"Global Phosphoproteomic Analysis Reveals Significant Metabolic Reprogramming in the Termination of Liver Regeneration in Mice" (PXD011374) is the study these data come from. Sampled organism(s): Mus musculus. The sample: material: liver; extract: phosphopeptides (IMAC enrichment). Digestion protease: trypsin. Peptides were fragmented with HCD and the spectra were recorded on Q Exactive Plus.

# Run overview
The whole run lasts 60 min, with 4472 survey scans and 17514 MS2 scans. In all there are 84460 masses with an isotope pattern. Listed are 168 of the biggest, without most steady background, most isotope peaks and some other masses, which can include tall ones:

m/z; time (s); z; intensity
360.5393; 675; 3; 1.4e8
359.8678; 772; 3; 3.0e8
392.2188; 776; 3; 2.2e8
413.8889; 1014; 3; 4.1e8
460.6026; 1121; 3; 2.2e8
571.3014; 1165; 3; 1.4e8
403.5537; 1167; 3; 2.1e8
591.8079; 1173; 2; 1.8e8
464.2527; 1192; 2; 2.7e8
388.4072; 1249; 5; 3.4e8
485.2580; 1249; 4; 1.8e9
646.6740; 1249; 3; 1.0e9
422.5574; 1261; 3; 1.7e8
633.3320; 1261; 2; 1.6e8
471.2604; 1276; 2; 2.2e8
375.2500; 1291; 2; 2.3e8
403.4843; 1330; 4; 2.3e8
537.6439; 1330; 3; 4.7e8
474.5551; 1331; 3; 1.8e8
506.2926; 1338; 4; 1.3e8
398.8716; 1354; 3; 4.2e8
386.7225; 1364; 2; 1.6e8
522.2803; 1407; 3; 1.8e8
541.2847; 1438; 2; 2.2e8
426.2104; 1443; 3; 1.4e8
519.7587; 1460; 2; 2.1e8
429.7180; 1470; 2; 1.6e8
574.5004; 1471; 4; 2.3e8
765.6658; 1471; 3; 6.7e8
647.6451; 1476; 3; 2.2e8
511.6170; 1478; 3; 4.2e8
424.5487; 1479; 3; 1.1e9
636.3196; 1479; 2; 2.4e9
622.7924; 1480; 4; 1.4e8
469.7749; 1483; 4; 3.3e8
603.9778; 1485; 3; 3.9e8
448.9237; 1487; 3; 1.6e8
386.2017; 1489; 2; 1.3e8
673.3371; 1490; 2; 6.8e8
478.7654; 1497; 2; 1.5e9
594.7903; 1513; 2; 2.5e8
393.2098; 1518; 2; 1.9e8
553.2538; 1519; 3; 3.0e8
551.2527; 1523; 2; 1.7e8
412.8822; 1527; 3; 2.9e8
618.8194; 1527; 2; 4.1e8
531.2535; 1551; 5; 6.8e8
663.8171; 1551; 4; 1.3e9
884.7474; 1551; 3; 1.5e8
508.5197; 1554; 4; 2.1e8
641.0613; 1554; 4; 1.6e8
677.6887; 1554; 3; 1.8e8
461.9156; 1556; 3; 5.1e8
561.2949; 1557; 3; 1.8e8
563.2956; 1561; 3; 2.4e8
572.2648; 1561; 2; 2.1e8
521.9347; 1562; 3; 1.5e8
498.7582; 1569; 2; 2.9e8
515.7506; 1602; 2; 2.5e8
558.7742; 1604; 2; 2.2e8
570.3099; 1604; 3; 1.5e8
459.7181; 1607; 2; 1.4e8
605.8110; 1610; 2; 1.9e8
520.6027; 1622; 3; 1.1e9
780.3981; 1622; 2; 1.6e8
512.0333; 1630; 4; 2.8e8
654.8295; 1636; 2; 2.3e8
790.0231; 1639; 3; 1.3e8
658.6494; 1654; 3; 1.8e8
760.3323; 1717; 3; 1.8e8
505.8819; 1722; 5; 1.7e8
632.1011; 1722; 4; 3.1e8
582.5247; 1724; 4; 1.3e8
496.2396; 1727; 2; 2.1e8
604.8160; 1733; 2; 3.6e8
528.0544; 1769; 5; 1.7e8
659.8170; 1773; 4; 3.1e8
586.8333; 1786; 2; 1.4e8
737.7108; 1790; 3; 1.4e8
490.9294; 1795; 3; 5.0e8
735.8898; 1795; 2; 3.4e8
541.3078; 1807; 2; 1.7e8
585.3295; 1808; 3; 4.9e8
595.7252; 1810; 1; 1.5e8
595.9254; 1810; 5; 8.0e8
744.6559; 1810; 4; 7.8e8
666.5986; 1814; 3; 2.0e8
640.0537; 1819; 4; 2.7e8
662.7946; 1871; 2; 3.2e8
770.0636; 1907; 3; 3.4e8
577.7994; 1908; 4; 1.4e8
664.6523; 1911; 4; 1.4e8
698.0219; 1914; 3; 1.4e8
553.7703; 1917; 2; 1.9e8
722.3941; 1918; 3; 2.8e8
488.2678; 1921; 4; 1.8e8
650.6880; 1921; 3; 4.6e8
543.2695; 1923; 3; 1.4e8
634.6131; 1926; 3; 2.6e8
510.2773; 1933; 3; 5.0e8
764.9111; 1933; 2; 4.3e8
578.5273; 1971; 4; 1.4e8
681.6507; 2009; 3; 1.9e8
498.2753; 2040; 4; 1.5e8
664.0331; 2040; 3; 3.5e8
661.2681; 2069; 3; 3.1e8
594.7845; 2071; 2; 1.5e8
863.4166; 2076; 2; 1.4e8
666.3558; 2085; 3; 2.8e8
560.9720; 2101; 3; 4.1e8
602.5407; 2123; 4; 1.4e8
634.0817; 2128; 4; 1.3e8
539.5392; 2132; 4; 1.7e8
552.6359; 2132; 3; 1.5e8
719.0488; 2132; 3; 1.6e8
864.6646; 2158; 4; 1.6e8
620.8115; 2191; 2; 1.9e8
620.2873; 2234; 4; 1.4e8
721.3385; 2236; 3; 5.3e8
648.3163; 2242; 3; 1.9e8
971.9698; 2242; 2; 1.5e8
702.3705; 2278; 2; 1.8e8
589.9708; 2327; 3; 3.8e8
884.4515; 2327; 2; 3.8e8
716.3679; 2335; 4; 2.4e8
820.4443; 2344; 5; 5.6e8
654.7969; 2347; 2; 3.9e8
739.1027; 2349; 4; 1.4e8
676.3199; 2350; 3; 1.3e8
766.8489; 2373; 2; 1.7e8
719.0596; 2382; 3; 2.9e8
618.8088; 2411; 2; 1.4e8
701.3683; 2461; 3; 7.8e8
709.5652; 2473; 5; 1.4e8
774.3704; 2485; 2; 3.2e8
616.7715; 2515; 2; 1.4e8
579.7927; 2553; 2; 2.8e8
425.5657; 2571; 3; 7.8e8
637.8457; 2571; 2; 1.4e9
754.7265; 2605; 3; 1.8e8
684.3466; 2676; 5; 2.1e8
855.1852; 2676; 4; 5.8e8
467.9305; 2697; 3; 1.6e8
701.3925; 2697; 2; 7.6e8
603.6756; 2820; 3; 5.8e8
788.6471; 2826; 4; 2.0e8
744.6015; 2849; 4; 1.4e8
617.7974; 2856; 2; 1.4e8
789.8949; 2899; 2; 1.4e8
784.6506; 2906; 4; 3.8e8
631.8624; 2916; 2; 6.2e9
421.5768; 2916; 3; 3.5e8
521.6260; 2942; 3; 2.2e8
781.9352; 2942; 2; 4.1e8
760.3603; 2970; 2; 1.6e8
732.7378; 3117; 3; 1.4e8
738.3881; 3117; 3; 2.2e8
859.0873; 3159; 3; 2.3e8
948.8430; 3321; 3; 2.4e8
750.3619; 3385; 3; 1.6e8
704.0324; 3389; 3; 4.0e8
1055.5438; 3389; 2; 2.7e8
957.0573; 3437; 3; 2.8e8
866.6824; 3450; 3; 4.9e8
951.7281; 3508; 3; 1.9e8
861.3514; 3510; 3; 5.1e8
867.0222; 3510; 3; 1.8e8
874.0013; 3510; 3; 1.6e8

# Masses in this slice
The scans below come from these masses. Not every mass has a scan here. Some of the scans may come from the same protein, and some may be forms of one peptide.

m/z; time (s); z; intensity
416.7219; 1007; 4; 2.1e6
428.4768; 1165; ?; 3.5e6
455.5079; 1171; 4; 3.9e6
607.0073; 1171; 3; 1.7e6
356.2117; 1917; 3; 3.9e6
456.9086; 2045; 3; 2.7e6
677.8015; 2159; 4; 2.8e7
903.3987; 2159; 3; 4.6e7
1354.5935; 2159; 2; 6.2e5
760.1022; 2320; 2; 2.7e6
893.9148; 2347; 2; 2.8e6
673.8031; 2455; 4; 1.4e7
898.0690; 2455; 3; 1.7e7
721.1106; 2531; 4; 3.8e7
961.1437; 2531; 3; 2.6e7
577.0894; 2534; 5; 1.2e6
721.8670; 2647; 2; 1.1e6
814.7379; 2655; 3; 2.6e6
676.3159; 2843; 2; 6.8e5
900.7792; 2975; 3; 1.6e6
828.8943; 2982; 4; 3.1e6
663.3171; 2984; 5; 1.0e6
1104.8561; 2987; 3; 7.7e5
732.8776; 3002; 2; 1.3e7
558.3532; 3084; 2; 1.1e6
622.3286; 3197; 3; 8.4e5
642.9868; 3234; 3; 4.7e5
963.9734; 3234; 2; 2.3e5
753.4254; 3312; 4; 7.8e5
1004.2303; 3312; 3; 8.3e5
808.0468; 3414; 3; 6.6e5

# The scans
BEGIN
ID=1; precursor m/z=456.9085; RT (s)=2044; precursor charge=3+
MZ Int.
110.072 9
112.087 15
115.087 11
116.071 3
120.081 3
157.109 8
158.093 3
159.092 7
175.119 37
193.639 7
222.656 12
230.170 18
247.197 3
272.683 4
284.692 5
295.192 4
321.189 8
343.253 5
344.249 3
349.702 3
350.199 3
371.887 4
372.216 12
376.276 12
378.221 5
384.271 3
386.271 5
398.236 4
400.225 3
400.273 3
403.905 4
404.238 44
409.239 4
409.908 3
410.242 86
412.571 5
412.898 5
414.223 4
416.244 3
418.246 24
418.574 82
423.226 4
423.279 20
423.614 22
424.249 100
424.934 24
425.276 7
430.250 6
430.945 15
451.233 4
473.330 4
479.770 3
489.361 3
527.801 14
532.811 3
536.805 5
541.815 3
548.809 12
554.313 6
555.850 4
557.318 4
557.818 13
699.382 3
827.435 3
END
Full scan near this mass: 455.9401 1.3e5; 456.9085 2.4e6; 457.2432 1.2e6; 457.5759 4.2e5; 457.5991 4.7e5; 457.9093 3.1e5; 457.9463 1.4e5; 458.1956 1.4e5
Top hit: unassigned

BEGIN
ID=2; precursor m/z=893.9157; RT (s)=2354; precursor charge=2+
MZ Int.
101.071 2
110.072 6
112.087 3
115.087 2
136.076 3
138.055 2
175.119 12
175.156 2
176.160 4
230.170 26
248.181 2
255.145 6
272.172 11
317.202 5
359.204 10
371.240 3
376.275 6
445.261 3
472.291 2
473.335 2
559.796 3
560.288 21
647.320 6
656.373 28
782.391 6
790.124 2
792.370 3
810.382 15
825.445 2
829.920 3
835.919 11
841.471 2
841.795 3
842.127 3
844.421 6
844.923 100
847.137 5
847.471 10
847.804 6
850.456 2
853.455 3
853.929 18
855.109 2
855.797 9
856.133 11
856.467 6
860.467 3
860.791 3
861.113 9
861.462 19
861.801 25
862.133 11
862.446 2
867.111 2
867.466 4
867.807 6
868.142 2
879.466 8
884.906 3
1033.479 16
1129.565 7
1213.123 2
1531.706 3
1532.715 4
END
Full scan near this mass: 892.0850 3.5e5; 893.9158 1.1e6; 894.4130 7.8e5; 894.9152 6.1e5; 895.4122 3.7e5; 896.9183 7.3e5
Top hit: [+229.1629]-SQDSYPGS[+79.9663]PSLSPR
ID confidence: 0.99
Ions assigned:
m/z 175.119: y1
m/z 272.172: y2
m/z 359.204: y3
m/z 472.291: y4
m/z 656.373: y6
m/z 317.202: b1
m/z 445.261: b2
m/z 560.288: b3
m/z 647.320: b4
m/z 810.382: b5
m/z 255.145: y2-NH3
m/z 879.466: y9-H3PO4
m/z 1129.565: y11-H3PO4
m/z 792.370: b5-H2O
m/z 1033.479: b8-H3PO4
m/z 782.391: a5
m/z 844.923: precursor-H3PO4²⁺
m/z 884.906: precursor-H2O²⁺
m/z 101.071: imm(Q)
m/z 112.087: imm(R-NH3)
m/z 136.076: imm(Y)
m/z 230.170: tag ion

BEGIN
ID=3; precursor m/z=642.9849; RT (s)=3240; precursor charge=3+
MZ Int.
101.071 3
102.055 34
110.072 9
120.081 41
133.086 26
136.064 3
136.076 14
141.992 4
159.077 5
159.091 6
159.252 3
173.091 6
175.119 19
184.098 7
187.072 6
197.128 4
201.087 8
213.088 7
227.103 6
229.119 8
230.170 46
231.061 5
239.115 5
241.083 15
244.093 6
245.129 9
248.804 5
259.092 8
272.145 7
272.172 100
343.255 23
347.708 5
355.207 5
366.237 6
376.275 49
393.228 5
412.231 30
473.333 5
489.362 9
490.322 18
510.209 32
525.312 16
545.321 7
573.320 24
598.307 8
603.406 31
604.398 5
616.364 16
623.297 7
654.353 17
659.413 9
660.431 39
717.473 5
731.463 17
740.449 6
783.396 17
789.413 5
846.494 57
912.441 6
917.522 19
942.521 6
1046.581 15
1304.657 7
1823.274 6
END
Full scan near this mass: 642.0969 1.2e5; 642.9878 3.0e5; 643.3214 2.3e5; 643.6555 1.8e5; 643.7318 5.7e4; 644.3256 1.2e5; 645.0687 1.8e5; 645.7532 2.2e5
Top hit: [+229.1629]-IFLGADAEEEIGT[+79.9663]PR
ID confidence: 0.99
Ions assigned:
m/z 175.119: y1
m/z 272.172: y2
m/z 510.209: y4
m/z 623.297: y5
m/z 343.255: b1
m/z 490.322: b2
m/z 603.406: b3
m/z 660.431: b4
m/z 731.463: b5
m/z 846.494: b6
m/z 917.522: b7
m/z 1046.581: b8
m/z 1304.657: b10
m/z 355.207: y3-H3PO4
m/z 412.231: y4-H3PO4
m/z 525.312: y5-H3PO4
m/z 654.353: y6-H3PO4
m/z 783.396: y7-H3PO4
m/z 912.441: y8-H3PO4
m/z 159.077: int. AD-CO
m/z 173.091: int. AE-CO
m/z 187.072: int. AD
m/z 201.087: int. AE
m/z 241.083: int. EE-H2O
m/z 244.093: int. GAD
m/z 259.092: int. EE
m/z 102.055: imm(E)
m/z 120.081: imm(F)
m/z 230.170: tag ion

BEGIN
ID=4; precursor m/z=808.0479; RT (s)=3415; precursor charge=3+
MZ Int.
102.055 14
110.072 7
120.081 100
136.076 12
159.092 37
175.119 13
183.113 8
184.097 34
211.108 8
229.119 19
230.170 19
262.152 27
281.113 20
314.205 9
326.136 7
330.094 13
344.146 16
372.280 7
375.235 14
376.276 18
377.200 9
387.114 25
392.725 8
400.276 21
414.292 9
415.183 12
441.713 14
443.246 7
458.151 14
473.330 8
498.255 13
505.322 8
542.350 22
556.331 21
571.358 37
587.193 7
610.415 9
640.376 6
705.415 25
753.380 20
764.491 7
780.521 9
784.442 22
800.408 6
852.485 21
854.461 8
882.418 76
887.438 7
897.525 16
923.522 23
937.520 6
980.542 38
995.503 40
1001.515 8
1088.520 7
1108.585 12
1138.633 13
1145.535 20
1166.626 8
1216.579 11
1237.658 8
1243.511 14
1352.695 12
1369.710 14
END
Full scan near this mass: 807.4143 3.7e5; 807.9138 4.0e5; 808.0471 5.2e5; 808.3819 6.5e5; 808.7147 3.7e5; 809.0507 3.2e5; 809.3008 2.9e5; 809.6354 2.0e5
Top hit: [+229.1629]-SGS[+79.9663]IVELLAGGGSSC[+57.0215]S[+79.9663]PVLSR
ID confidence: 0.75
Other candidates: [+229.1629]-S[+79.9663]GSIVELLAGGGSSC[+57.0215]S[+79.9663]PVLSR [0.20]
Ions assigned, taking the likeliest candidate:
m/z 175.119: y1
m/z 262.152: y2
m/z 375.235: y3
m/z 571.358: y5
m/z 1243.511: y12
m/z 753.380: b5
m/z 882.418: b6
m/z 995.503: b7
m/z 1108.585: b8
m/z 640.376: y6-H3PO4
m/z 800.408: y7-H3PO4
m/z 887.438: y8-H3PO4
m/z 1088.520: y11-H3PO4
m/z 1145.535: y12-H3PO4
m/z 1216.579: y13-H3PO4
m/z 443.246: b3-H3PO4
m/z 556.331: b4-H3PO4
m/z 784.442: b6-H3PO4
m/z 897.525: b7-H3PO4
m/z 102.055: imm(E)
m/z 230.170: tag ion

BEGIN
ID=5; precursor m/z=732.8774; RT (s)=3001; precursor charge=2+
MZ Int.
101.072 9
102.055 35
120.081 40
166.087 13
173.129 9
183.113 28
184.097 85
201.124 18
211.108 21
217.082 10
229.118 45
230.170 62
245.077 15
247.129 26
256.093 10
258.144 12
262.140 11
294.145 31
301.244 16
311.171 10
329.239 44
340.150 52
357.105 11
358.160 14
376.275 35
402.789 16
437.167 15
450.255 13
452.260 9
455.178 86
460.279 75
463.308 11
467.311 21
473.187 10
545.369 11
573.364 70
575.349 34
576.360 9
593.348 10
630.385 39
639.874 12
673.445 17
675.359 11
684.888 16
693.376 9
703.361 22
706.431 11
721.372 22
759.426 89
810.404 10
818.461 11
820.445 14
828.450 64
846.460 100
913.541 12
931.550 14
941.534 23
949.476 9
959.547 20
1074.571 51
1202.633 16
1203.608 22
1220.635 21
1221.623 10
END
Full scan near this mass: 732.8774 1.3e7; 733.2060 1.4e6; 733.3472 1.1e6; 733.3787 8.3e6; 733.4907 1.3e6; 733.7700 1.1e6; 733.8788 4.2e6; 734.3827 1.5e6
Top hit: not identified

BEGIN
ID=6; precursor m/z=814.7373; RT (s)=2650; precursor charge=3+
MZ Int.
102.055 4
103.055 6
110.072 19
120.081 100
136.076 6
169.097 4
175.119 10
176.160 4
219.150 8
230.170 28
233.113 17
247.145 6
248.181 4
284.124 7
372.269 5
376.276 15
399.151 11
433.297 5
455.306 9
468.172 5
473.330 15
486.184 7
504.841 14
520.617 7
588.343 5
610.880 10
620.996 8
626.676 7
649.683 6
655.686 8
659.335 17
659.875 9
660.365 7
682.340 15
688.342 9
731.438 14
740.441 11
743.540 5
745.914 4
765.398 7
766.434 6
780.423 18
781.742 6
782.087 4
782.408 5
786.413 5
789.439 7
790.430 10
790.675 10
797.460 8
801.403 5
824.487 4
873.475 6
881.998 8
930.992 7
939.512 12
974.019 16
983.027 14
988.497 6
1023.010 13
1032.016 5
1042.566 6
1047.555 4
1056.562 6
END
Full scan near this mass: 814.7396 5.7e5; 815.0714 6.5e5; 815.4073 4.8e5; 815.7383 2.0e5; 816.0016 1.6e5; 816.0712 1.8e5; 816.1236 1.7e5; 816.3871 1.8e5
Top hit: [+229.1629]-RK[+229.1629]PS[+79.9663]VPDTASPADDSFVD
ID confidence: 0.99
Ions assigned:
m/z 233.113: y2
m/z 743.540: b2
m/z 372.269: b2²⁺
m/z 659.875: b7²⁺
m/z 745.914: b9²⁺
m/z 789.439: b10²⁺
m/z 873.475: b12²⁺
m/z 930.992: b13²⁺
m/z 988.497: b14²⁺
m/z 1032.016: b15²⁺
m/z 455.306: b4-H3PO4²⁺
m/z 504.841: b5-H3PO4²⁺
m/z 610.880: b7-H3PO4²⁺
m/z 740.441: b10-H3PO4²⁺
m/z 780.423: b10-H2O²⁺
m/z 824.487: b12-H3PO4²⁺
m/z 881.998: b13-H3PO4²⁺
m/z 939.512: b14-H3PO4²⁺
m/z 983.027: b15-H3PO4²⁺
m/z 1023.010: b15-H2O²⁺
m/z 1056.562: b16-H3PO4²⁺
m/z 782.087: precursor-H3PO4³⁺
m/z 169.097: int. PA
m/z 219.150: int. FV-CO
m/z 247.145: int. FV
m/z 284.124: int. PAD
m/z 399.151: int. PADD
m/z 486.184: int. PADDS
m/z 120.081: imm(F)
m/z 230.170: tag ion

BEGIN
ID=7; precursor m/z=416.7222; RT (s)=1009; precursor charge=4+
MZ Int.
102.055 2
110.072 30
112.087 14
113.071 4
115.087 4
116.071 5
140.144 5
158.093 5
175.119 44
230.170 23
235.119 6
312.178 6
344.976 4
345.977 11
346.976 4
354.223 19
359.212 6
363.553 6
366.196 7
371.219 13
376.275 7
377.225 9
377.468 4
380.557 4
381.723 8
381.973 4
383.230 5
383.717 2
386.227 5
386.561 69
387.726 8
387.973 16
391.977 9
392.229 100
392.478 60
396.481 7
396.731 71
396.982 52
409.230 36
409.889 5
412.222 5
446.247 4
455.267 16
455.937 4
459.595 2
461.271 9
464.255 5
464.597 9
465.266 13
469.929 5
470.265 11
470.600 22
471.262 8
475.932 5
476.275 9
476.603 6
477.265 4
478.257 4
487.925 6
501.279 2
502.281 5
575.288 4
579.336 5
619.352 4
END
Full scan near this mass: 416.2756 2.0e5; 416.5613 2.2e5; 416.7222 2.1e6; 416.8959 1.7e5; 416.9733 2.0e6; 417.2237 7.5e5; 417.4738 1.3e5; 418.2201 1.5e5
Top hit: [+229.1629]-ESERK[+229.1629]S[+79.9663]PHR
ID confidence: 0.99
Ions assigned:
m/z 175.119: y1
m/z 312.178: y2
m/z 409.230: y3
m/z 359.212: b1
m/z 446.247: b2
m/z 575.288: b3
m/z 366.196: b4²⁺
m/z 363.553: b5³⁺
m/z 158.093: y1-NH3
m/z 478.257: y4-H3PO4
m/z 579.336: b6-H3PO4²⁺
m/z 392.229: precursor-H3PO4⁴⁺
m/z 412.222: precursor-H2O⁴⁺
m/z 102.055: imm(E)
m/z 110.072: imm(H)
m/z 112.087: imm(R-NH3)
m/z 230.170: tag ion
m/z 392.478: precursor-H3PO4⁴⁺ M+1

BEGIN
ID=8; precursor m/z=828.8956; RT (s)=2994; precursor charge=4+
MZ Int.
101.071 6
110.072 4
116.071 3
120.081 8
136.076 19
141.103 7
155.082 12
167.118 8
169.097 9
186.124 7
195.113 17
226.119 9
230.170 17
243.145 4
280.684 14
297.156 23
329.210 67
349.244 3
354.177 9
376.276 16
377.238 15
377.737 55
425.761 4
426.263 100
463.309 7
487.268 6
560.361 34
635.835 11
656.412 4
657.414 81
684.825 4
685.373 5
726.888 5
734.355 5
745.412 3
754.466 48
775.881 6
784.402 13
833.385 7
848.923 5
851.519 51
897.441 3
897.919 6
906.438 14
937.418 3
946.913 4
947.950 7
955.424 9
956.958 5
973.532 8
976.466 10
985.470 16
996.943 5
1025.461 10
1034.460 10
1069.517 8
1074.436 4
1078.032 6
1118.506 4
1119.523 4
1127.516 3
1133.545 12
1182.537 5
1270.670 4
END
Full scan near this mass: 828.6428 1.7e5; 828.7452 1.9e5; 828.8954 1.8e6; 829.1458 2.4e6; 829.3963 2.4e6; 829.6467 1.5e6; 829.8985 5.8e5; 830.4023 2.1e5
Top hit: [+229.1629]-FPVREDLS[+79.9663]DVT[+79.9663]DEDTGPAQPPPPSK[+229.1629]
ID confidence: 0.99
Ions assigned:
m/z 376.276: y1
m/z 463.309: y2
m/z 560.361: y3
m/z 280.684: y3²⁺
m/z 657.414: y4
m/z 329.210: y4²⁺
m/z 754.466: y5
m/z 377.737: y5²⁺
m/z 851.519: y6
m/z 426.263: y6²⁺
m/z 377.238: b1
m/z 973.532: b6
m/z 487.268: b6²⁺
m/z 684.825: b9²⁺
m/z 734.355: b10²⁺
m/z 1270.670: b9-H3PO4
m/z 635.835: b9-H3PO4²⁺
m/z 685.373: b10-H3PO4²⁺
m/z 775.881: b11-H3PO4²⁺
m/z 833.385: b12-H3PO4²⁺
m/z 897.919: b13-H3PO4²⁺
m/z 955.424: b14-H3PO4²⁺
m/z 1034.460: b16-H3PO4²⁺
m/z 1074.436: b16-H2O²⁺
m/z 1118.506: b18-H3PO4²⁺
m/z 1182.537: b19-H3PO4²⁺
m/z 349.244: a1
m/z 141.103: int. PA-CO
m/z 155.082: int. GP
m/z 167.118: int. PP-CO
m/z 169.097: int. PA
m/z 195.113: int. PP
m/z 226.119: int. QP
m/z 297.156: int. PAQ
m/z 354.177: int. GPAQ
m/z 101.071: imm(Q)
m/z 120.081: imm(F)
m/z 230.170: tag ion

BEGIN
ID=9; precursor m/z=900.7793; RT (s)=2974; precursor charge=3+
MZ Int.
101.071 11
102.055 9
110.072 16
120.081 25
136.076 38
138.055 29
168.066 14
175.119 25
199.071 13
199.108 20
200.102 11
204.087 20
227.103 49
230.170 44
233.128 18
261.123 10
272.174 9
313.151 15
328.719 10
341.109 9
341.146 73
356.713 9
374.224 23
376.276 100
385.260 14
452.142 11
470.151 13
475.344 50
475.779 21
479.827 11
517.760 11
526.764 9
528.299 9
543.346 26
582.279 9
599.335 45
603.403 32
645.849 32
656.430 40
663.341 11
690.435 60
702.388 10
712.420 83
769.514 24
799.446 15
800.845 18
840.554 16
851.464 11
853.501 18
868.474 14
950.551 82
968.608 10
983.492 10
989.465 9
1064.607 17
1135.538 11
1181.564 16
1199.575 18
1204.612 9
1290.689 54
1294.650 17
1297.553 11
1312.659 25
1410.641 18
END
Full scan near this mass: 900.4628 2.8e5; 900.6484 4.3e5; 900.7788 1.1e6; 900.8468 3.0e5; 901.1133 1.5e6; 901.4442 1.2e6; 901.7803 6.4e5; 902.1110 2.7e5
Top hit: [+229.1629]-GSPGALSS[+79.9663]DSELPENPYSQVK[+229.1629]
ID confidence: 0.75
Other candidates: [+229.1629]-GSPGALSSDS[+79.9663]ELPENPYSQVK[+229.1629] [0.20]
Ions assigned, taking the likeliest candidate:
m/z 376.276: y1
m/z 475.344: y2
m/z 603.403: y3
m/z 690.435: y4
m/z 853.501: y5
m/z 950.551: y6
m/z 475.779: y6²⁺
m/z 1290.689: y9
m/z 645.849: y9²⁺
m/z 702.388: y10²⁺
m/z 374.224: b2
m/z 528.299: b4
m/z 599.335: b5
m/z 712.420: b6
m/z 799.446: b7
m/z 1297.553: b11
m/z 1410.641: b12
m/z 868.474: b8-H3PO4
m/z 983.492: b9-H3PO4
m/z 1199.575: b11-H3PO4
m/z 1312.659: b12-H3PO4
m/z 199.108: int. PE-CO
m/z 227.103: int. PE
m/z 233.128: int. PY-CO
m/z 261.123: int. PY
m/z 313.151: int. SPGA
m/z 341.146: int. PEN
m/z 101.071: imm(Q)
m/z 102.055: imm(E)
m/z 136.076: imm(Y)
m/z 230.170: tag ion

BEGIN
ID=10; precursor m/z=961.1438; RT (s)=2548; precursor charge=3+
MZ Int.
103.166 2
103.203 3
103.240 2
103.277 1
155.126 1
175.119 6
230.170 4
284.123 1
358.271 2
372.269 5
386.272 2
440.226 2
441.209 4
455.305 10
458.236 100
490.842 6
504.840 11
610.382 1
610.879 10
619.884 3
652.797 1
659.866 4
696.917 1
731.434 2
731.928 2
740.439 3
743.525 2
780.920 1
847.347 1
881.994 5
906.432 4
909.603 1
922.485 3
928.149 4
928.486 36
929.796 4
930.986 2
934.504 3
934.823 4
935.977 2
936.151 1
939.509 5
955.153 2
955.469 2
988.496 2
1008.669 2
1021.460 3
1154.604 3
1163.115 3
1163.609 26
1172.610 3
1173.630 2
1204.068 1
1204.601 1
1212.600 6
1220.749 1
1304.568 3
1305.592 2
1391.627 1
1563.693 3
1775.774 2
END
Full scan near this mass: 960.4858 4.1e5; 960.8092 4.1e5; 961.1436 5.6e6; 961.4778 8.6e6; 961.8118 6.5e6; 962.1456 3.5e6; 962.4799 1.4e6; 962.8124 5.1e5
Compared with scan 6, the neutral mass is about 439.22 Da heavier. Shared peaks include scan 6's b2, b2²⁺, b7²⁺, b13²⁺ and b14²⁺.
Top hit: [+229.1629]-RK[+229.1629]PS[+79.9663]VPDTASPADDSFVDPGER
ID confidence: 0.99
Ions assigned:
m/z 175.119: y1
m/z 458.236: y4
m/z 906.432: y8
m/z 1021.460: y9
m/z 1304.568: y12
m/z 652.797: y12²⁺
m/z 1563.693: y15
m/z 1775.774: y17
m/z 386.272: b1
m/z 743.525: b2
m/z 372.269: b2²⁺
m/z 659.866: b7²⁺
m/z 930.986: b13²⁺
m/z 988.496: b14²⁺
m/z 1212.600: b18²⁺
m/z 440.226: y4-H2O
m/z 441.209: y4-NH3
m/z 909.603: b4-H3PO4
m/z 455.305: b4-H3PO4²⁺
m/z 1008.669: b5-H3PO4
m/z 504.840: b5-H3PO4²⁺
m/z 1220.749: b7-H3PO4
m/z 610.879: b7-H3PO4²⁺
m/z 696.917: b9-H3PO4²⁺
m/z 740.439: b10-H3PO4²⁺
m/z 780.920: b10-NH3²⁺
m/z 881.994: b13-H3PO4²⁺
m/z 939.509: b14-H3PO4²⁺
m/z 1163.609: b18-H3PO4²⁺
m/z 928.486: precursor-H3PO4³⁺
m/z 955.469: precursor-NH3³⁺
m/z 284.123: int. PAD
m/z 230.170: tag ion

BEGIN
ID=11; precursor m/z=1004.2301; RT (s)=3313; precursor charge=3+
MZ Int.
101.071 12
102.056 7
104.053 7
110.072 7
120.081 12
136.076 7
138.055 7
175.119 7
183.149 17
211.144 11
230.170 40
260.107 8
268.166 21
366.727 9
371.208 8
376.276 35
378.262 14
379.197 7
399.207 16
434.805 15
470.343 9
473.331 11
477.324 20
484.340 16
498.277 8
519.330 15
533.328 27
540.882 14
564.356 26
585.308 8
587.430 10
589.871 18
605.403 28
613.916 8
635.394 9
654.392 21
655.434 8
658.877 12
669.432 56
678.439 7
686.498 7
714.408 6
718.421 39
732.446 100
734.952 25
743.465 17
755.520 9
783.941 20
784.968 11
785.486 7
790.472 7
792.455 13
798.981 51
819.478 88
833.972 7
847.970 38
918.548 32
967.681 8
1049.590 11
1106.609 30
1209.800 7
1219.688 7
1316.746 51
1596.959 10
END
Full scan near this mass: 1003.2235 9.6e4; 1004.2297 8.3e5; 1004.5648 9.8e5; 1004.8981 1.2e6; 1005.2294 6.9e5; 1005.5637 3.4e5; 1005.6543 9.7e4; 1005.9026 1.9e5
Top hit: [+229.1629]-K[+229.1629]VS[+79.9663]LVLEQMQPLGMVSPASTK[+229.1629]
ID confidence: 0.99
Ions assigned:
m/z 376.276: y1
m/z 477.324: y2
m/z 564.356: y3
m/z 635.394: y4
m/z 732.446: y5
m/z 366.727: y5²⁺
m/z 819.478: y6
m/z 918.548: y7
m/z 1049.590: y8
m/z 1106.609: y9
m/z 1219.688: y10
m/z 1316.746: y11
m/z 658.877: y11²⁺
m/z 587.430: b1
m/z 686.498: b2
m/z 533.328: b5²⁺
m/z 589.871: b6²⁺
m/z 654.392: b7²⁺
m/z 718.421: b8²⁺
m/z 783.941: b9²⁺
m/z 847.970: b10²⁺
m/z 755.520: b3-H3PO4
m/z 378.262: b3-H3PO4²⁺
m/z 434.805: b4-H3PO4²⁺
m/z 484.340: b5-H3PO4²⁺
m/z 540.882: b6-H3PO4²⁺
m/z 1209.800: b7-H3PO4
m/z 605.403: b7-H3PO4²⁺
m/z 669.432: b8-H3PO4²⁺
m/z 734.952: b9-H3PO4²⁺
m/z 1596.959: b10-H3PO4
m/z 798.981: b10-H3PO4²⁺
m/z 183.149: int. PL-CO
m/z 211.144: int. PL
m/z 260.107: int. QM
m/z 268.166: int. PLG
m/z 399.207: int. PLGM
m/z 498.277: int. PLGMV
m/z 585.308: int. PLGMVS
m/z 101.071: imm(Q)
m/z 102.056: imm(E)
m/z 104.053: imm(M)
m/z 230.170: tag ion

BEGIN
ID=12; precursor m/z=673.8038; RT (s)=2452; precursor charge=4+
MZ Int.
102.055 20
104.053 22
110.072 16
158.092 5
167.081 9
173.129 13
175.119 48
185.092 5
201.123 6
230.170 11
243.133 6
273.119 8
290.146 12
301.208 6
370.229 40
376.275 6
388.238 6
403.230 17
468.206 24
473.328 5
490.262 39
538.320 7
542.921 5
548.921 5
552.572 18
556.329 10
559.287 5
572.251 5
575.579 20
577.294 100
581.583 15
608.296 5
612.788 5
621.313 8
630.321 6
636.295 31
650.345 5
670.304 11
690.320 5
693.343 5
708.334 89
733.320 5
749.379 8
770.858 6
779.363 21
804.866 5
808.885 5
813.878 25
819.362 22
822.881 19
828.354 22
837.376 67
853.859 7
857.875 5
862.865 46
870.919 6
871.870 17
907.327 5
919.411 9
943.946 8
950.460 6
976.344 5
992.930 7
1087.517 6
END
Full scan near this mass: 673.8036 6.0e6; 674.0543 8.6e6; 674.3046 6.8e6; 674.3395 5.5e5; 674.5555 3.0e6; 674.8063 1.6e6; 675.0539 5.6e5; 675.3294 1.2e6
Top hit: [+229.1629]-AS[+79.9663]PALGSGHHDGSGDSLEMSSLDR
ID confidence: 0.99
Ions assigned:
m/z 175.119: y1
m/z 290.146: y2
m/z 403.230: y3
m/z 490.262: y4
m/z 577.294: y5
m/z 708.334: y6
m/z 837.376: y7
m/z 301.208: b1
m/z 468.206: b2
m/z 636.295: b4
m/z 749.379: b5
m/z 950.460: b8
m/z 1087.517: b9
m/z 612.788: b10²⁺
m/z 670.304: b11²⁺
m/z 828.354: b15²⁺
m/z 552.572: b15³⁺
m/z 871.870: b16²⁺
m/z 581.583: b16³⁺
m/z 992.930: b18²⁺
m/z 158.092: y1-NH3
m/z 273.119: y2-NH3
m/z 559.287: y5-H2O
m/z 690.320: y6-H2O
m/z 819.362: y7-H2O
m/z 370.229: b2-H3PO4
m/z 538.320: b4-H3PO4
m/z 621.313: b11-H3PO4²⁺
m/z 693.343: b13-H3PO4²⁺
m/z 733.320: b13-H2O²⁺
m/z 779.363: b15-H3PO4²⁺
m/z 822.881: b16-H3PO4²⁺
m/z 862.865: b16-H2O²⁺
m/z 919.411: b17-H2O²⁺
m/z 943.946: b18-H3PO4²⁺
m/z 608.296: a4
m/z 173.129: int. SL-CO
m/z 201.123: int. SL
m/z 243.133: int. LE
m/z 102.055: imm(E)
m/z 104.053: imm(M)
m/z 110.072: imm(H)
m/z 230.170: tag ion

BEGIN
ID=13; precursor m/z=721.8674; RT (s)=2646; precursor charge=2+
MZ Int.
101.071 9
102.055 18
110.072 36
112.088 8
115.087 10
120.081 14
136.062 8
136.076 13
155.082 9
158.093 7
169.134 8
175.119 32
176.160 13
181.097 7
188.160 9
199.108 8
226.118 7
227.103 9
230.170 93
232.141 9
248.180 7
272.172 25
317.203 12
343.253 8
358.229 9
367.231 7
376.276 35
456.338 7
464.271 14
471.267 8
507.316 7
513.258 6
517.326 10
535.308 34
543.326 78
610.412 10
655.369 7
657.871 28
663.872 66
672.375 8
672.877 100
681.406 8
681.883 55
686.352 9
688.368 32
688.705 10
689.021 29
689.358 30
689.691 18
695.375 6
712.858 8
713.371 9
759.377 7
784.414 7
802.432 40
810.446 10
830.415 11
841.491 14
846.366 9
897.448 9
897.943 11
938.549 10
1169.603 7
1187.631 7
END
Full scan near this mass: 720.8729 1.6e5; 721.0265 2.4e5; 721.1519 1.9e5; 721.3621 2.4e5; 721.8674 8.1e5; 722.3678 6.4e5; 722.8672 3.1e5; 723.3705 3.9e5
Top hit: [+229.1629]-SFAPST[+79.9663]PLTGR
ID confidence: 0.65
Other candidates: [+229.1629]-SFAPS[+79.9663]TPLTGR [0.30]
Ions assigned, taking the likeliest candidate:
m/z 175.119: y1
m/z 232.141: y2
m/z 543.326: y5
m/z 317.203: b1
m/z 464.271: b2
m/z 535.308: b3
m/z 158.093: y1-NH3
m/z 810.446: y8-H3PO4
m/z 802.432: b6-H3PO4
m/z 507.316: a3
m/z 672.877: precursor-H3PO4²⁺
m/z 712.858: precursor-H2O²⁺
m/z 112.088: imm(R-NH3)
m/z 120.081: imm(F)
m/z 230.170: tag ion

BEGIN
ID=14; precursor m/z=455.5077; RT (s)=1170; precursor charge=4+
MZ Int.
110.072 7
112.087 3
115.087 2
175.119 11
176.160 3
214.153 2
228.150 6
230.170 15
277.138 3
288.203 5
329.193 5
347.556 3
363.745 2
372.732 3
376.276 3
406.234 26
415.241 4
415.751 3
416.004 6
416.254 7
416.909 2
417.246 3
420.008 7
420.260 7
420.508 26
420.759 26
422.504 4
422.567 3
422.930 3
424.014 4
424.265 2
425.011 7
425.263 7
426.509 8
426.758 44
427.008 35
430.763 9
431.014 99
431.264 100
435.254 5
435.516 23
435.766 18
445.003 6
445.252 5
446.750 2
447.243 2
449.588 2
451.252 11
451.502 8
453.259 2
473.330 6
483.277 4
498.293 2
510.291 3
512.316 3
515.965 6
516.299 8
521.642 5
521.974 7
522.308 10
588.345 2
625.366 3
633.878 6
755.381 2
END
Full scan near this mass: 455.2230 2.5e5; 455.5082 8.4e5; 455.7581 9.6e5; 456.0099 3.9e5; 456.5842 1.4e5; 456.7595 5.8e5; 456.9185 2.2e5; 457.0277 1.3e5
Top hit: [+229.1629]-S[+79.9663]RPETGRPRPK[+229.1629]
ID confidence: 0.95
Ions assigned:
m/z 376.276: y1
m/z 473.330: y2
m/z 363.745: y4²⁺
m/z 347.556: y7³⁺
m/z 633.878: y9²⁺
m/z 277.138: b2²⁺
m/z 512.316: y7-NH3²⁺
m/z 625.366: y9-NH3²⁺
m/z 228.150: b2-H3PO4²⁺
m/z 431.014: precursor-H3PO4⁴⁺
m/z 451.252: precursor-NH3⁴⁺
m/z 112.087: imm(R-NH3)
m/z 230.170: tag ion
m/z 431.264: precursor-H3PO4⁴⁺ M+1
m/z 451.502: precursor-NH3⁴⁺ M+1

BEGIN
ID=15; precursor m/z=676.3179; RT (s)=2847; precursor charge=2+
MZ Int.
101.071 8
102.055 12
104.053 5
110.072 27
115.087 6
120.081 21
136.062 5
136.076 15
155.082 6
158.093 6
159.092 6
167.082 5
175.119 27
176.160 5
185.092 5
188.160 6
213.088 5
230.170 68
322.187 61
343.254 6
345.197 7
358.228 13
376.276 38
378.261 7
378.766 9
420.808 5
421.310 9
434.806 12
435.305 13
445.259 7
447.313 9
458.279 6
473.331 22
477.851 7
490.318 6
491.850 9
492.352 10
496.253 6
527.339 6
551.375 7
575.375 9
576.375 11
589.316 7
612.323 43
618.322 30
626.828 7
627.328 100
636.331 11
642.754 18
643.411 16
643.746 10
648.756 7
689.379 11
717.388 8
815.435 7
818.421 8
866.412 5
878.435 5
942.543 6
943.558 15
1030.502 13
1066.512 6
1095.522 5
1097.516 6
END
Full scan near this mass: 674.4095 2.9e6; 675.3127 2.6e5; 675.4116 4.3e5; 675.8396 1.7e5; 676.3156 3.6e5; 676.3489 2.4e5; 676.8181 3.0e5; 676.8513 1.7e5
Top hit: [+229.1629]-QSPFS[+79.9663]SFSR
ID confidence: 0.50
Other candidates: [+229.1629]-QSPFSSFS[+79.9663]R [0.05]
Ions assigned, taking the likeliest candidate:
m/z 175.119: y1
m/z 496.253: y4
m/z 358.228: b1
m/z 445.259: b2
m/z 689.379: b4
m/z 158.093: y1-NH3
m/z 627.328: precursor-H3PO4²⁺
m/z 101.071: imm(Q)
m/z 120.081: imm(F)
m/z 230.170: tag ion

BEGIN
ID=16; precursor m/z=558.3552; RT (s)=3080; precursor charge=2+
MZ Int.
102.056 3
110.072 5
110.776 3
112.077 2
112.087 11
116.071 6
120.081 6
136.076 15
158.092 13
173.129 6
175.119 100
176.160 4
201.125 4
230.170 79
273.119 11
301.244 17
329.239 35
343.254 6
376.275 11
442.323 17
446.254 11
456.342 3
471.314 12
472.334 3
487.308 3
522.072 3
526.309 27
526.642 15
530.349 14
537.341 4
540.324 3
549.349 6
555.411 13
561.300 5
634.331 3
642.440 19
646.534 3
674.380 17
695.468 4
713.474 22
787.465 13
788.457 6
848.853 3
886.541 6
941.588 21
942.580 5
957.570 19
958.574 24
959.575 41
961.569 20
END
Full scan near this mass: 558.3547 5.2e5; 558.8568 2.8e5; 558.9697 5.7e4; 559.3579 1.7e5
Top hit: [+229.1629]-VLLSALDR
ID confidence: 0.90
Ions assigned:
m/z 175.119: y1
m/z 561.300: y5
m/z 674.380: y6
m/z 787.465: y7
m/z 329.239: b1
m/z 442.323: b2
m/z 555.411: b3
m/z 642.440: b4
m/z 713.474: b5
m/z 941.588: b7
m/z 158.092: y1-NH3
m/z 273.119: y2-NH3
m/z 695.468: b5-H2O
m/z 301.244: a1
m/z 549.349: precursor-H2O²⁺
m/z 173.129: int. LS-CO
m/z 201.125: int. LS
m/z 112.087: imm(R-NH3)
m/z 230.170: tag ion

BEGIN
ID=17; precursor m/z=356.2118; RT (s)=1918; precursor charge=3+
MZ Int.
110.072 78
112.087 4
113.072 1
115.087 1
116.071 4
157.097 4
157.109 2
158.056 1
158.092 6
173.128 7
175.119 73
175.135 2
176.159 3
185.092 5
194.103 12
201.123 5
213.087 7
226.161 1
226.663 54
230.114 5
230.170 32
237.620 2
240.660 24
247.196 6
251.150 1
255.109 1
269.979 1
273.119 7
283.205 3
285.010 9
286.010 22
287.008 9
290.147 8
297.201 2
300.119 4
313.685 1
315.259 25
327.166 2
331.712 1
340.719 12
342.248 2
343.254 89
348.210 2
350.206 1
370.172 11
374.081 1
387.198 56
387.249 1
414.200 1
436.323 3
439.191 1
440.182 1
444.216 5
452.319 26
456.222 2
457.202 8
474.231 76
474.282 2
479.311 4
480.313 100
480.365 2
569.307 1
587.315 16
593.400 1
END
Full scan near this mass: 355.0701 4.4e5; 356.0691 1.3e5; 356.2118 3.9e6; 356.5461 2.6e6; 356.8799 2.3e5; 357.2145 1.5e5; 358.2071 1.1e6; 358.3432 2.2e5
Top hit: [+229.1629]-LHISPDR
ID confidence: 0.99
Ions assigned:
m/z 175.119: y1
m/z 290.147: y2
m/z 387.198: y3
m/z 194.103: y3²⁺
m/z 474.231: y4
m/z 237.620: y4²⁺
m/z 587.315: y5
m/z 343.254: b1
m/z 480.313: b2
m/z 240.660: b2²⁺
m/z 593.400: b3
m/z 297.201: b3²⁺
m/z 340.719: b4²⁺
m/z 157.109: y1-H2O
m/z 158.092: y1-NH3
m/z 273.119: y2-NH3
m/z 370.172: y3-NH3
m/z 456.222: y4-H2O
m/z 457.202: y4-NH3
m/z 569.307: y5-H2O
m/z 331.712: b4-H2O²⁺
m/z 315.259: a1
m/z 452.319: a2
m/z 350.206: precursor-H2O³⁺
m/z 157.097: int. SP-CO
m/z 173.128: int. IS-CO
m/z 185.092: int. SP
m/z 201.123: int. IS
m/z 213.087: int. PD
m/z 251.150: int. HI
m/z 300.119: int. SPD
m/z 110.072: imm(H)
m/z 112.087: imm(R-NH3)
m/z 230.170: tag ion

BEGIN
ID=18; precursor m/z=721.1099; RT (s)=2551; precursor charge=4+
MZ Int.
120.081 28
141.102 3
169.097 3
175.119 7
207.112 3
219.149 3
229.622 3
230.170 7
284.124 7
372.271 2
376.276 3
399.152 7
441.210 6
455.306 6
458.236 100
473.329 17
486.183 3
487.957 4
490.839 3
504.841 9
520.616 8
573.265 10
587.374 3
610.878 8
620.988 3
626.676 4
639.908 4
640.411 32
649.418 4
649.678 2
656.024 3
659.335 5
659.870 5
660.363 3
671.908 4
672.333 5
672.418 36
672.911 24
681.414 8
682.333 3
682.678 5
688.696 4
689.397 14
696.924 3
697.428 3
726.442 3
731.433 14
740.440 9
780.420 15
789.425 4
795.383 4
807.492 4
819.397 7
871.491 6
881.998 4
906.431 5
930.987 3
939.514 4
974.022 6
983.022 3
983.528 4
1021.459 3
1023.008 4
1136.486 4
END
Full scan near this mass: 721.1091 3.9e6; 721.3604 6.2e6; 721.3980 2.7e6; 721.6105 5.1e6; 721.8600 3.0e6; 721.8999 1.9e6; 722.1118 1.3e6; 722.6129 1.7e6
The same neutral mass as scan 10, at another charge and at about the same time. The peaks in common include scan 10's b2²⁺, b7²⁺, b13²⁺, y1, y4, y8 and y9.
Top hit: [+229.1629]-RK[+229.1629]PS[+79.9663]VPDTASPADDSFVDPGER
ID confidence: 0.99
Ions assigned:
m/z 175.119: y1
m/z 458.236: y4
m/z 229.622: y4²⁺
m/z 573.265: y5
m/z 672.333: y6
m/z 819.397: y7
m/z 906.431: y8
m/z 1021.459: y9
m/z 1136.486: y10
m/z 372.271: b2²⁺
m/z 659.870: b7²⁺
m/z 789.425: b10²⁺
m/z 930.987: b13²⁺
m/z 620.988: b13³⁺
m/z 659.335: b14³⁺
m/z 441.210: y4-NH3
m/z 455.306: b4-H3PO4²⁺
m/z 504.841: b5-H3PO4²⁺
m/z 610.878: b7-H3PO4²⁺
m/z 696.924: b9-H3PO4²⁺
m/z 740.440: b10-H3PO4²⁺
m/z 780.420: b10-H2O²⁺
m/z 881.998: b13-H3PO4²⁺
m/z 939.514: b14-H3PO4²⁺
m/z 983.022: b15-H3PO4²⁺
m/z 1023.008: b15-H2O²⁺
m/z 141.102: int. PA-CO
m/z 169.097: int. PA
m/z 284.124: int. PAD
m/z 399.152: int. PADD
m/z 486.183: int. PADDS
m/z 120.081: imm(F)
m/z 230.170: tag ion
m/z 697.428: b9-H3PO4²⁺ M+1
m/z 983.528: b15-H3PO4²⁺ M+1

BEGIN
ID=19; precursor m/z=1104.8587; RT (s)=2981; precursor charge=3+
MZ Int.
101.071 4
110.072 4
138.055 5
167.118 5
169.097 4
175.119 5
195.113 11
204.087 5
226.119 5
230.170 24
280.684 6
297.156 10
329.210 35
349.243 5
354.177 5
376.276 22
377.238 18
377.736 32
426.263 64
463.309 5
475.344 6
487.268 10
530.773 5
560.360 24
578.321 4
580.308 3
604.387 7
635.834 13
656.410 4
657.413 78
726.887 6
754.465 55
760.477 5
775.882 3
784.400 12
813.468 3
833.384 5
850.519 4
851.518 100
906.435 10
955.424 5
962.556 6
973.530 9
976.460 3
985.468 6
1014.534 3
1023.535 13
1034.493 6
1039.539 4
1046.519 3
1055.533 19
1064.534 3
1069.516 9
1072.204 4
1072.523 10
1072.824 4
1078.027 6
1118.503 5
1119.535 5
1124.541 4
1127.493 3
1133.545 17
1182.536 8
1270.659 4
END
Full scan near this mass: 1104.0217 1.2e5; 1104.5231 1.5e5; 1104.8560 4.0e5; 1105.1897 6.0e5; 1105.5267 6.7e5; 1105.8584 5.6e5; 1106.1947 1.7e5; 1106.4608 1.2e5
The same neutral mass as scan 8, at another charge and at about the same time. The peaks in common include scan 8's y3, y3²⁺, y4, y4²⁺, y5, y5²⁺, y6 and y6²⁺.
Top hit: [+229.1629]-FPVREDLS[+79.9663]DVT[+79.9663]DEDTGPAQPPPPSK[+229.1629]
ID confidence: 0.98
Ions assigned:
m/z 376.276: y1
m/z 463.309: y2
m/z 560.360: y3
m/z 280.684: y3²⁺
m/z 657.413: y4
m/z 329.210: y4²⁺
m/z 754.465: y5
m/z 377.736: y5²⁺
m/z 851.518: y6
m/z 426.263: y6²⁺
m/z 377.238: b1
m/z 973.530: b6
m/z 487.268: b6²⁺
m/z 962.556: y7-NH3
m/z 578.321: b8-H3PO4²⁺
m/z 1270.659: b9-H3PO4
m/z 635.834: b9-H3PO4²⁺
m/z 775.882: b11-H3PO4²⁺
m/z 833.384: b12-H3PO4²⁺
m/z 955.424: b14-H3PO4²⁺
m/z 1118.503: b18-H3PO4²⁺
m/z 1182.536: b19-H3PO4²⁺
m/z 349.243: a1
m/z 1072.204: precursor-H3PO4³⁺
m/z 167.118: int. PP-CO
m/z 169.097: int. PA
m/z 195.113: int. PP
m/z 226.119: int. QP
m/z 297.156: int. PAQ
m/z 354.177: int. GPAQ
m/z 101.071: imm(Q)
m/z 230.170: tag ion

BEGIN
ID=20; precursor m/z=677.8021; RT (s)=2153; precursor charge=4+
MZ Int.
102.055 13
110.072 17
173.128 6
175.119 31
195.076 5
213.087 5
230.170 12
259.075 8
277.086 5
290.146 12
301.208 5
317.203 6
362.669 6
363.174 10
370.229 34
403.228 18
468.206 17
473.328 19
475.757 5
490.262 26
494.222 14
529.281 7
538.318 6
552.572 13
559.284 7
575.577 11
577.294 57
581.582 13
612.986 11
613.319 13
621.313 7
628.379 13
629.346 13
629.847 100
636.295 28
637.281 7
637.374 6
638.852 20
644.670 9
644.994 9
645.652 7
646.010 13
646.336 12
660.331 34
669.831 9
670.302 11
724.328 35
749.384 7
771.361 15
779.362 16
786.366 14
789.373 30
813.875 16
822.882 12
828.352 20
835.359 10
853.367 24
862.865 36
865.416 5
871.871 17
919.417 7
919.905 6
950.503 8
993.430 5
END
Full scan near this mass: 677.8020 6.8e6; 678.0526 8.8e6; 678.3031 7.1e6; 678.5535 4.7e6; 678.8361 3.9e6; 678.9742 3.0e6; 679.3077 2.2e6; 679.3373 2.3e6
Relative to scan 12, the neutral mass is about 15.99 Da heavier. Shared peaks include that scan's b15³⁺, b16²⁺, b16³⁺, y1, y2, y3, y4 and y5. Moved by the same mass: scan 12's y6 to 724.328, y7 to 853.367.
Top hit: [+229.1629]-AS[+79.9663]PALGSGHHDGSGDSLEM[+15.9949]SSLDR
ID confidence: 0.99
Ions assigned:
m/z 175.119: y1
m/z 290.146: y2
m/z 403.228: y3
m/z 490.262: y4
m/z 577.294: y5
m/z 724.328: y6
m/z 362.669: y6²⁺
m/z 853.367: y7
m/z 301.208: b1
m/z 468.206: b2
m/z 636.295: b4
m/z 749.384: b5
m/z 670.302: b11²⁺
m/z 828.352: b15²⁺
m/z 552.572: b15³⁺
m/z 871.871: b16²⁺
m/z 581.582: b16³⁺
m/z 559.284: y5-H2O
m/z 660.331: y6-CH4SO
m/z 789.373: y7-CH4SO
m/z 835.359: y7-H2O
m/z 370.229: b2-H3PO4
m/z 538.318: b4-H3PO4
m/z 621.313: b11-H3PO4²⁺
m/z 779.362: b15-H3PO4²⁺
m/z 822.882: b16-H3PO4²⁺
m/z 862.865: b16-H2O²⁺
m/z 259.075: int. EM[+15.9949]-H2O
m/z 277.086: int. EM[+15.9949]
m/z 102.055: imm(E)
m/z 110.072: imm(H)
m/z 230.170: tag ion

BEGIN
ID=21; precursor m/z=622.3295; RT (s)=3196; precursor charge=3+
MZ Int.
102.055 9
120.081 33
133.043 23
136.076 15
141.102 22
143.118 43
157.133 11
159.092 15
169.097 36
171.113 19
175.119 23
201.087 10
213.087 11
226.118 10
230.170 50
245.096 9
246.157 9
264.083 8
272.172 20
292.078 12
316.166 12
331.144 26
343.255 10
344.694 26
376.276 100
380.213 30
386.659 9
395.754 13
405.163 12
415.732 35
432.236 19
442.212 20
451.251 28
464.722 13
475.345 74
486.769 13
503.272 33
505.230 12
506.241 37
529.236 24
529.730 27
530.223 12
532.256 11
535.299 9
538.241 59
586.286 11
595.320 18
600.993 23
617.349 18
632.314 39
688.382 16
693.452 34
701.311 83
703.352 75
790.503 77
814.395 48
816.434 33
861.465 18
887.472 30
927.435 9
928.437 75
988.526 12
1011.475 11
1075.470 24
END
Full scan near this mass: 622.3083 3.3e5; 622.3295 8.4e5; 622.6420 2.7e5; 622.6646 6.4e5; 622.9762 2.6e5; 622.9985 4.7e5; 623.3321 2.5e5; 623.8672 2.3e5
Top hit: [+229.1629]-LY[+79.9663]DLNM[+15.9949]PAFVK[+229.1629]
ID confidence: 0.99
Ions assigned:
m/z 376.276: y1
m/z 475.345: y2
m/z 693.452: y4
m/z 790.503: y5
m/z 395.754: y5²⁺
m/z 343.255: b1
m/z 586.286: b2
m/z 701.311: b3
m/z 814.395: b4
m/z 928.437: b5
m/z 1075.470: b6
m/z 1011.475: b6-CH4SO
m/z 600.993: precursor-CH4SO³⁺
m/z 316.166: int. PAF
m/z 120.081: imm(F)
m/z 136.076: imm(Y)
m/z 230.170: tag ion

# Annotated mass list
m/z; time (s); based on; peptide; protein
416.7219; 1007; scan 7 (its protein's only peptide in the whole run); [+229.1629]-ESERK[+229.1629]S[+79.9663]PHR; Zrsr2-ps1 (rests on one peptide)
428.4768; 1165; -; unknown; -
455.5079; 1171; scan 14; [+229.1629]-S[+79.9663]RPETGRPRPK[+229.1629]; Rps10
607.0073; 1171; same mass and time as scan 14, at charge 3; [+229.1629]-S[+79.9663]RPETGRPRPK[+229.1629]; Rps10
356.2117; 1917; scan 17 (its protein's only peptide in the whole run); [+229.1629]-LHISPDR; Mif (rests on one peptide)
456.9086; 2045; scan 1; unknown; -
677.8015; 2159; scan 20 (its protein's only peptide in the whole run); [+229.1629]-AS[+79.9663]PALGSGHHDGSGDSLEM[+15.9949]SSLDR; Tomm70 (rests on one peptide)
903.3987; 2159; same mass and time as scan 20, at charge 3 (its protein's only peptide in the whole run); [+229.1629]-AS[+79.9663]PALGSGHHDGSGDSLEM[+15.9949]SSLDR; Tomm70 (rests on one peptide)
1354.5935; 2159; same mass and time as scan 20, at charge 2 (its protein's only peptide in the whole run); [+229.1629]-AS[+79.9663]PALGSGHHDGSGDSLEM[+15.9949]SSLDR; Tomm70 (rests on one peptide)
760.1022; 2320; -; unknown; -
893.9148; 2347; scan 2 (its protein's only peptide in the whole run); [+229.1629]-SQDSYPGS[+79.9663]PSLSPR; Ranbp10 (rests on one peptide)
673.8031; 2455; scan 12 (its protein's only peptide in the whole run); [+229.1629]-AS[+79.9663]PALGSGHHDGSGDSLEMSSLDR; Tomm70 (rests on one peptide)
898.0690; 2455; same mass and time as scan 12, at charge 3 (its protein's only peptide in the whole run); [+229.1629]-AS[+79.9663]PALGSGHHDGSGDSLEMSSLDR; Tomm70 (rests on one peptide)
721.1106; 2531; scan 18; [+229.1629]-RK[+229.1629]PS[+79.9663]VPDTASPADDSFVDPGER; Nck1
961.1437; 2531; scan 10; [+229.1629]-RK[+229.1629]PS[+79.9663]VPDTASPADDSFVDPGER; Nck1
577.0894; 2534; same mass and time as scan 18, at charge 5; [+229.1629]-RK[+229.1629]PS[+79.9663]VPDTASPADDSFVDPGER; Nck1
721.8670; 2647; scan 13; [+229.1629]-SFAPST[+79.9663]PLTGR (site uncertain); Rbl1
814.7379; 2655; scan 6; [+229.1629]-RK[+229.1629]PS[+79.9663]VPDTASPADDSFVD; Nck1
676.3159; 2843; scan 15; [+229.1629]-QSPFS[+79.9663]SFSR (uncertain); Cgn, if the peptide is right
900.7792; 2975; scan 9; [+229.1629]-GSPGALSS[+79.9663]DSELPENPYSQVK[+229.1629] (site uncertain); Cgn
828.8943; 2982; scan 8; [+229.1629]-FPVREDLS[+79.9663]DVT[+79.9663]DEDTGPAQPPPPSK[+229.1629]; Rabl6
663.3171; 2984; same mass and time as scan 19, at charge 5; [+229.1629]-FPVREDLS[+79.9663]DVT[+79.9663]DEDTGPAQPPPPSK[+229.1629]; Rabl6
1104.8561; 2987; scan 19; [+229.1629]-FPVREDLS[+79.9663]DVT[+79.9663]DEDTGPAQPPPPSK[+229.1629]; Rabl6
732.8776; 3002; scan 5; unknown; -
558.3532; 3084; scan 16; [+229.1629]-VLLSALDR; Mthfd1
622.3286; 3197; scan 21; [+229.1629]-LY[+79.9663]DLNM[+15.9949]PAFVK[+229.1629]; Nck1
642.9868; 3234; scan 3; [+229.1629]-IFLGADAEEEIGT[+79.9663]PR; Rbl1
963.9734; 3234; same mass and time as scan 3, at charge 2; [+229.1629]-IFLGADAEEEIGT[+79.9663]PR; Rbl1
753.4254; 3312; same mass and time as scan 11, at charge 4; [+229.1629]-K[+229.1629]VS[+79.9663]LVLEQMQPLGMVSPASTK[+229.1629]; Cgn
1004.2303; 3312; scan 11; [+229.1629]-K[+229.1629]VS[+79.9663]LVLEQMQPLGMVSPASTK[+229.1629]; Cgn
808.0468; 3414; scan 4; [+229.1629]-SGS[+79.9663]IVELLAGGGSSC[+57.0215]S[+79.9663]PVLSR (site uncertain); Htt

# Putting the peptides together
- Scans 3 and 13: 2 peptides of Retinoblastoma-like protein 1 (Rbl1, Q64701). These scans cover residues 320-334 and 364-374 of its 1063 residues.
- Scans 6, 10, 18 and 21: 3 peptides of SH2/SH3 adapter protein Nck1 (Nck1, Q99M51). These scans cover residues 82-114 of its 377 residues.
- Scans 9 and 11: 2 peptides of Cingulin (Cgn, P59242). These scans cover residues 83-103 and 324-344 of its 1191 residues. Scan 15 may belong here too.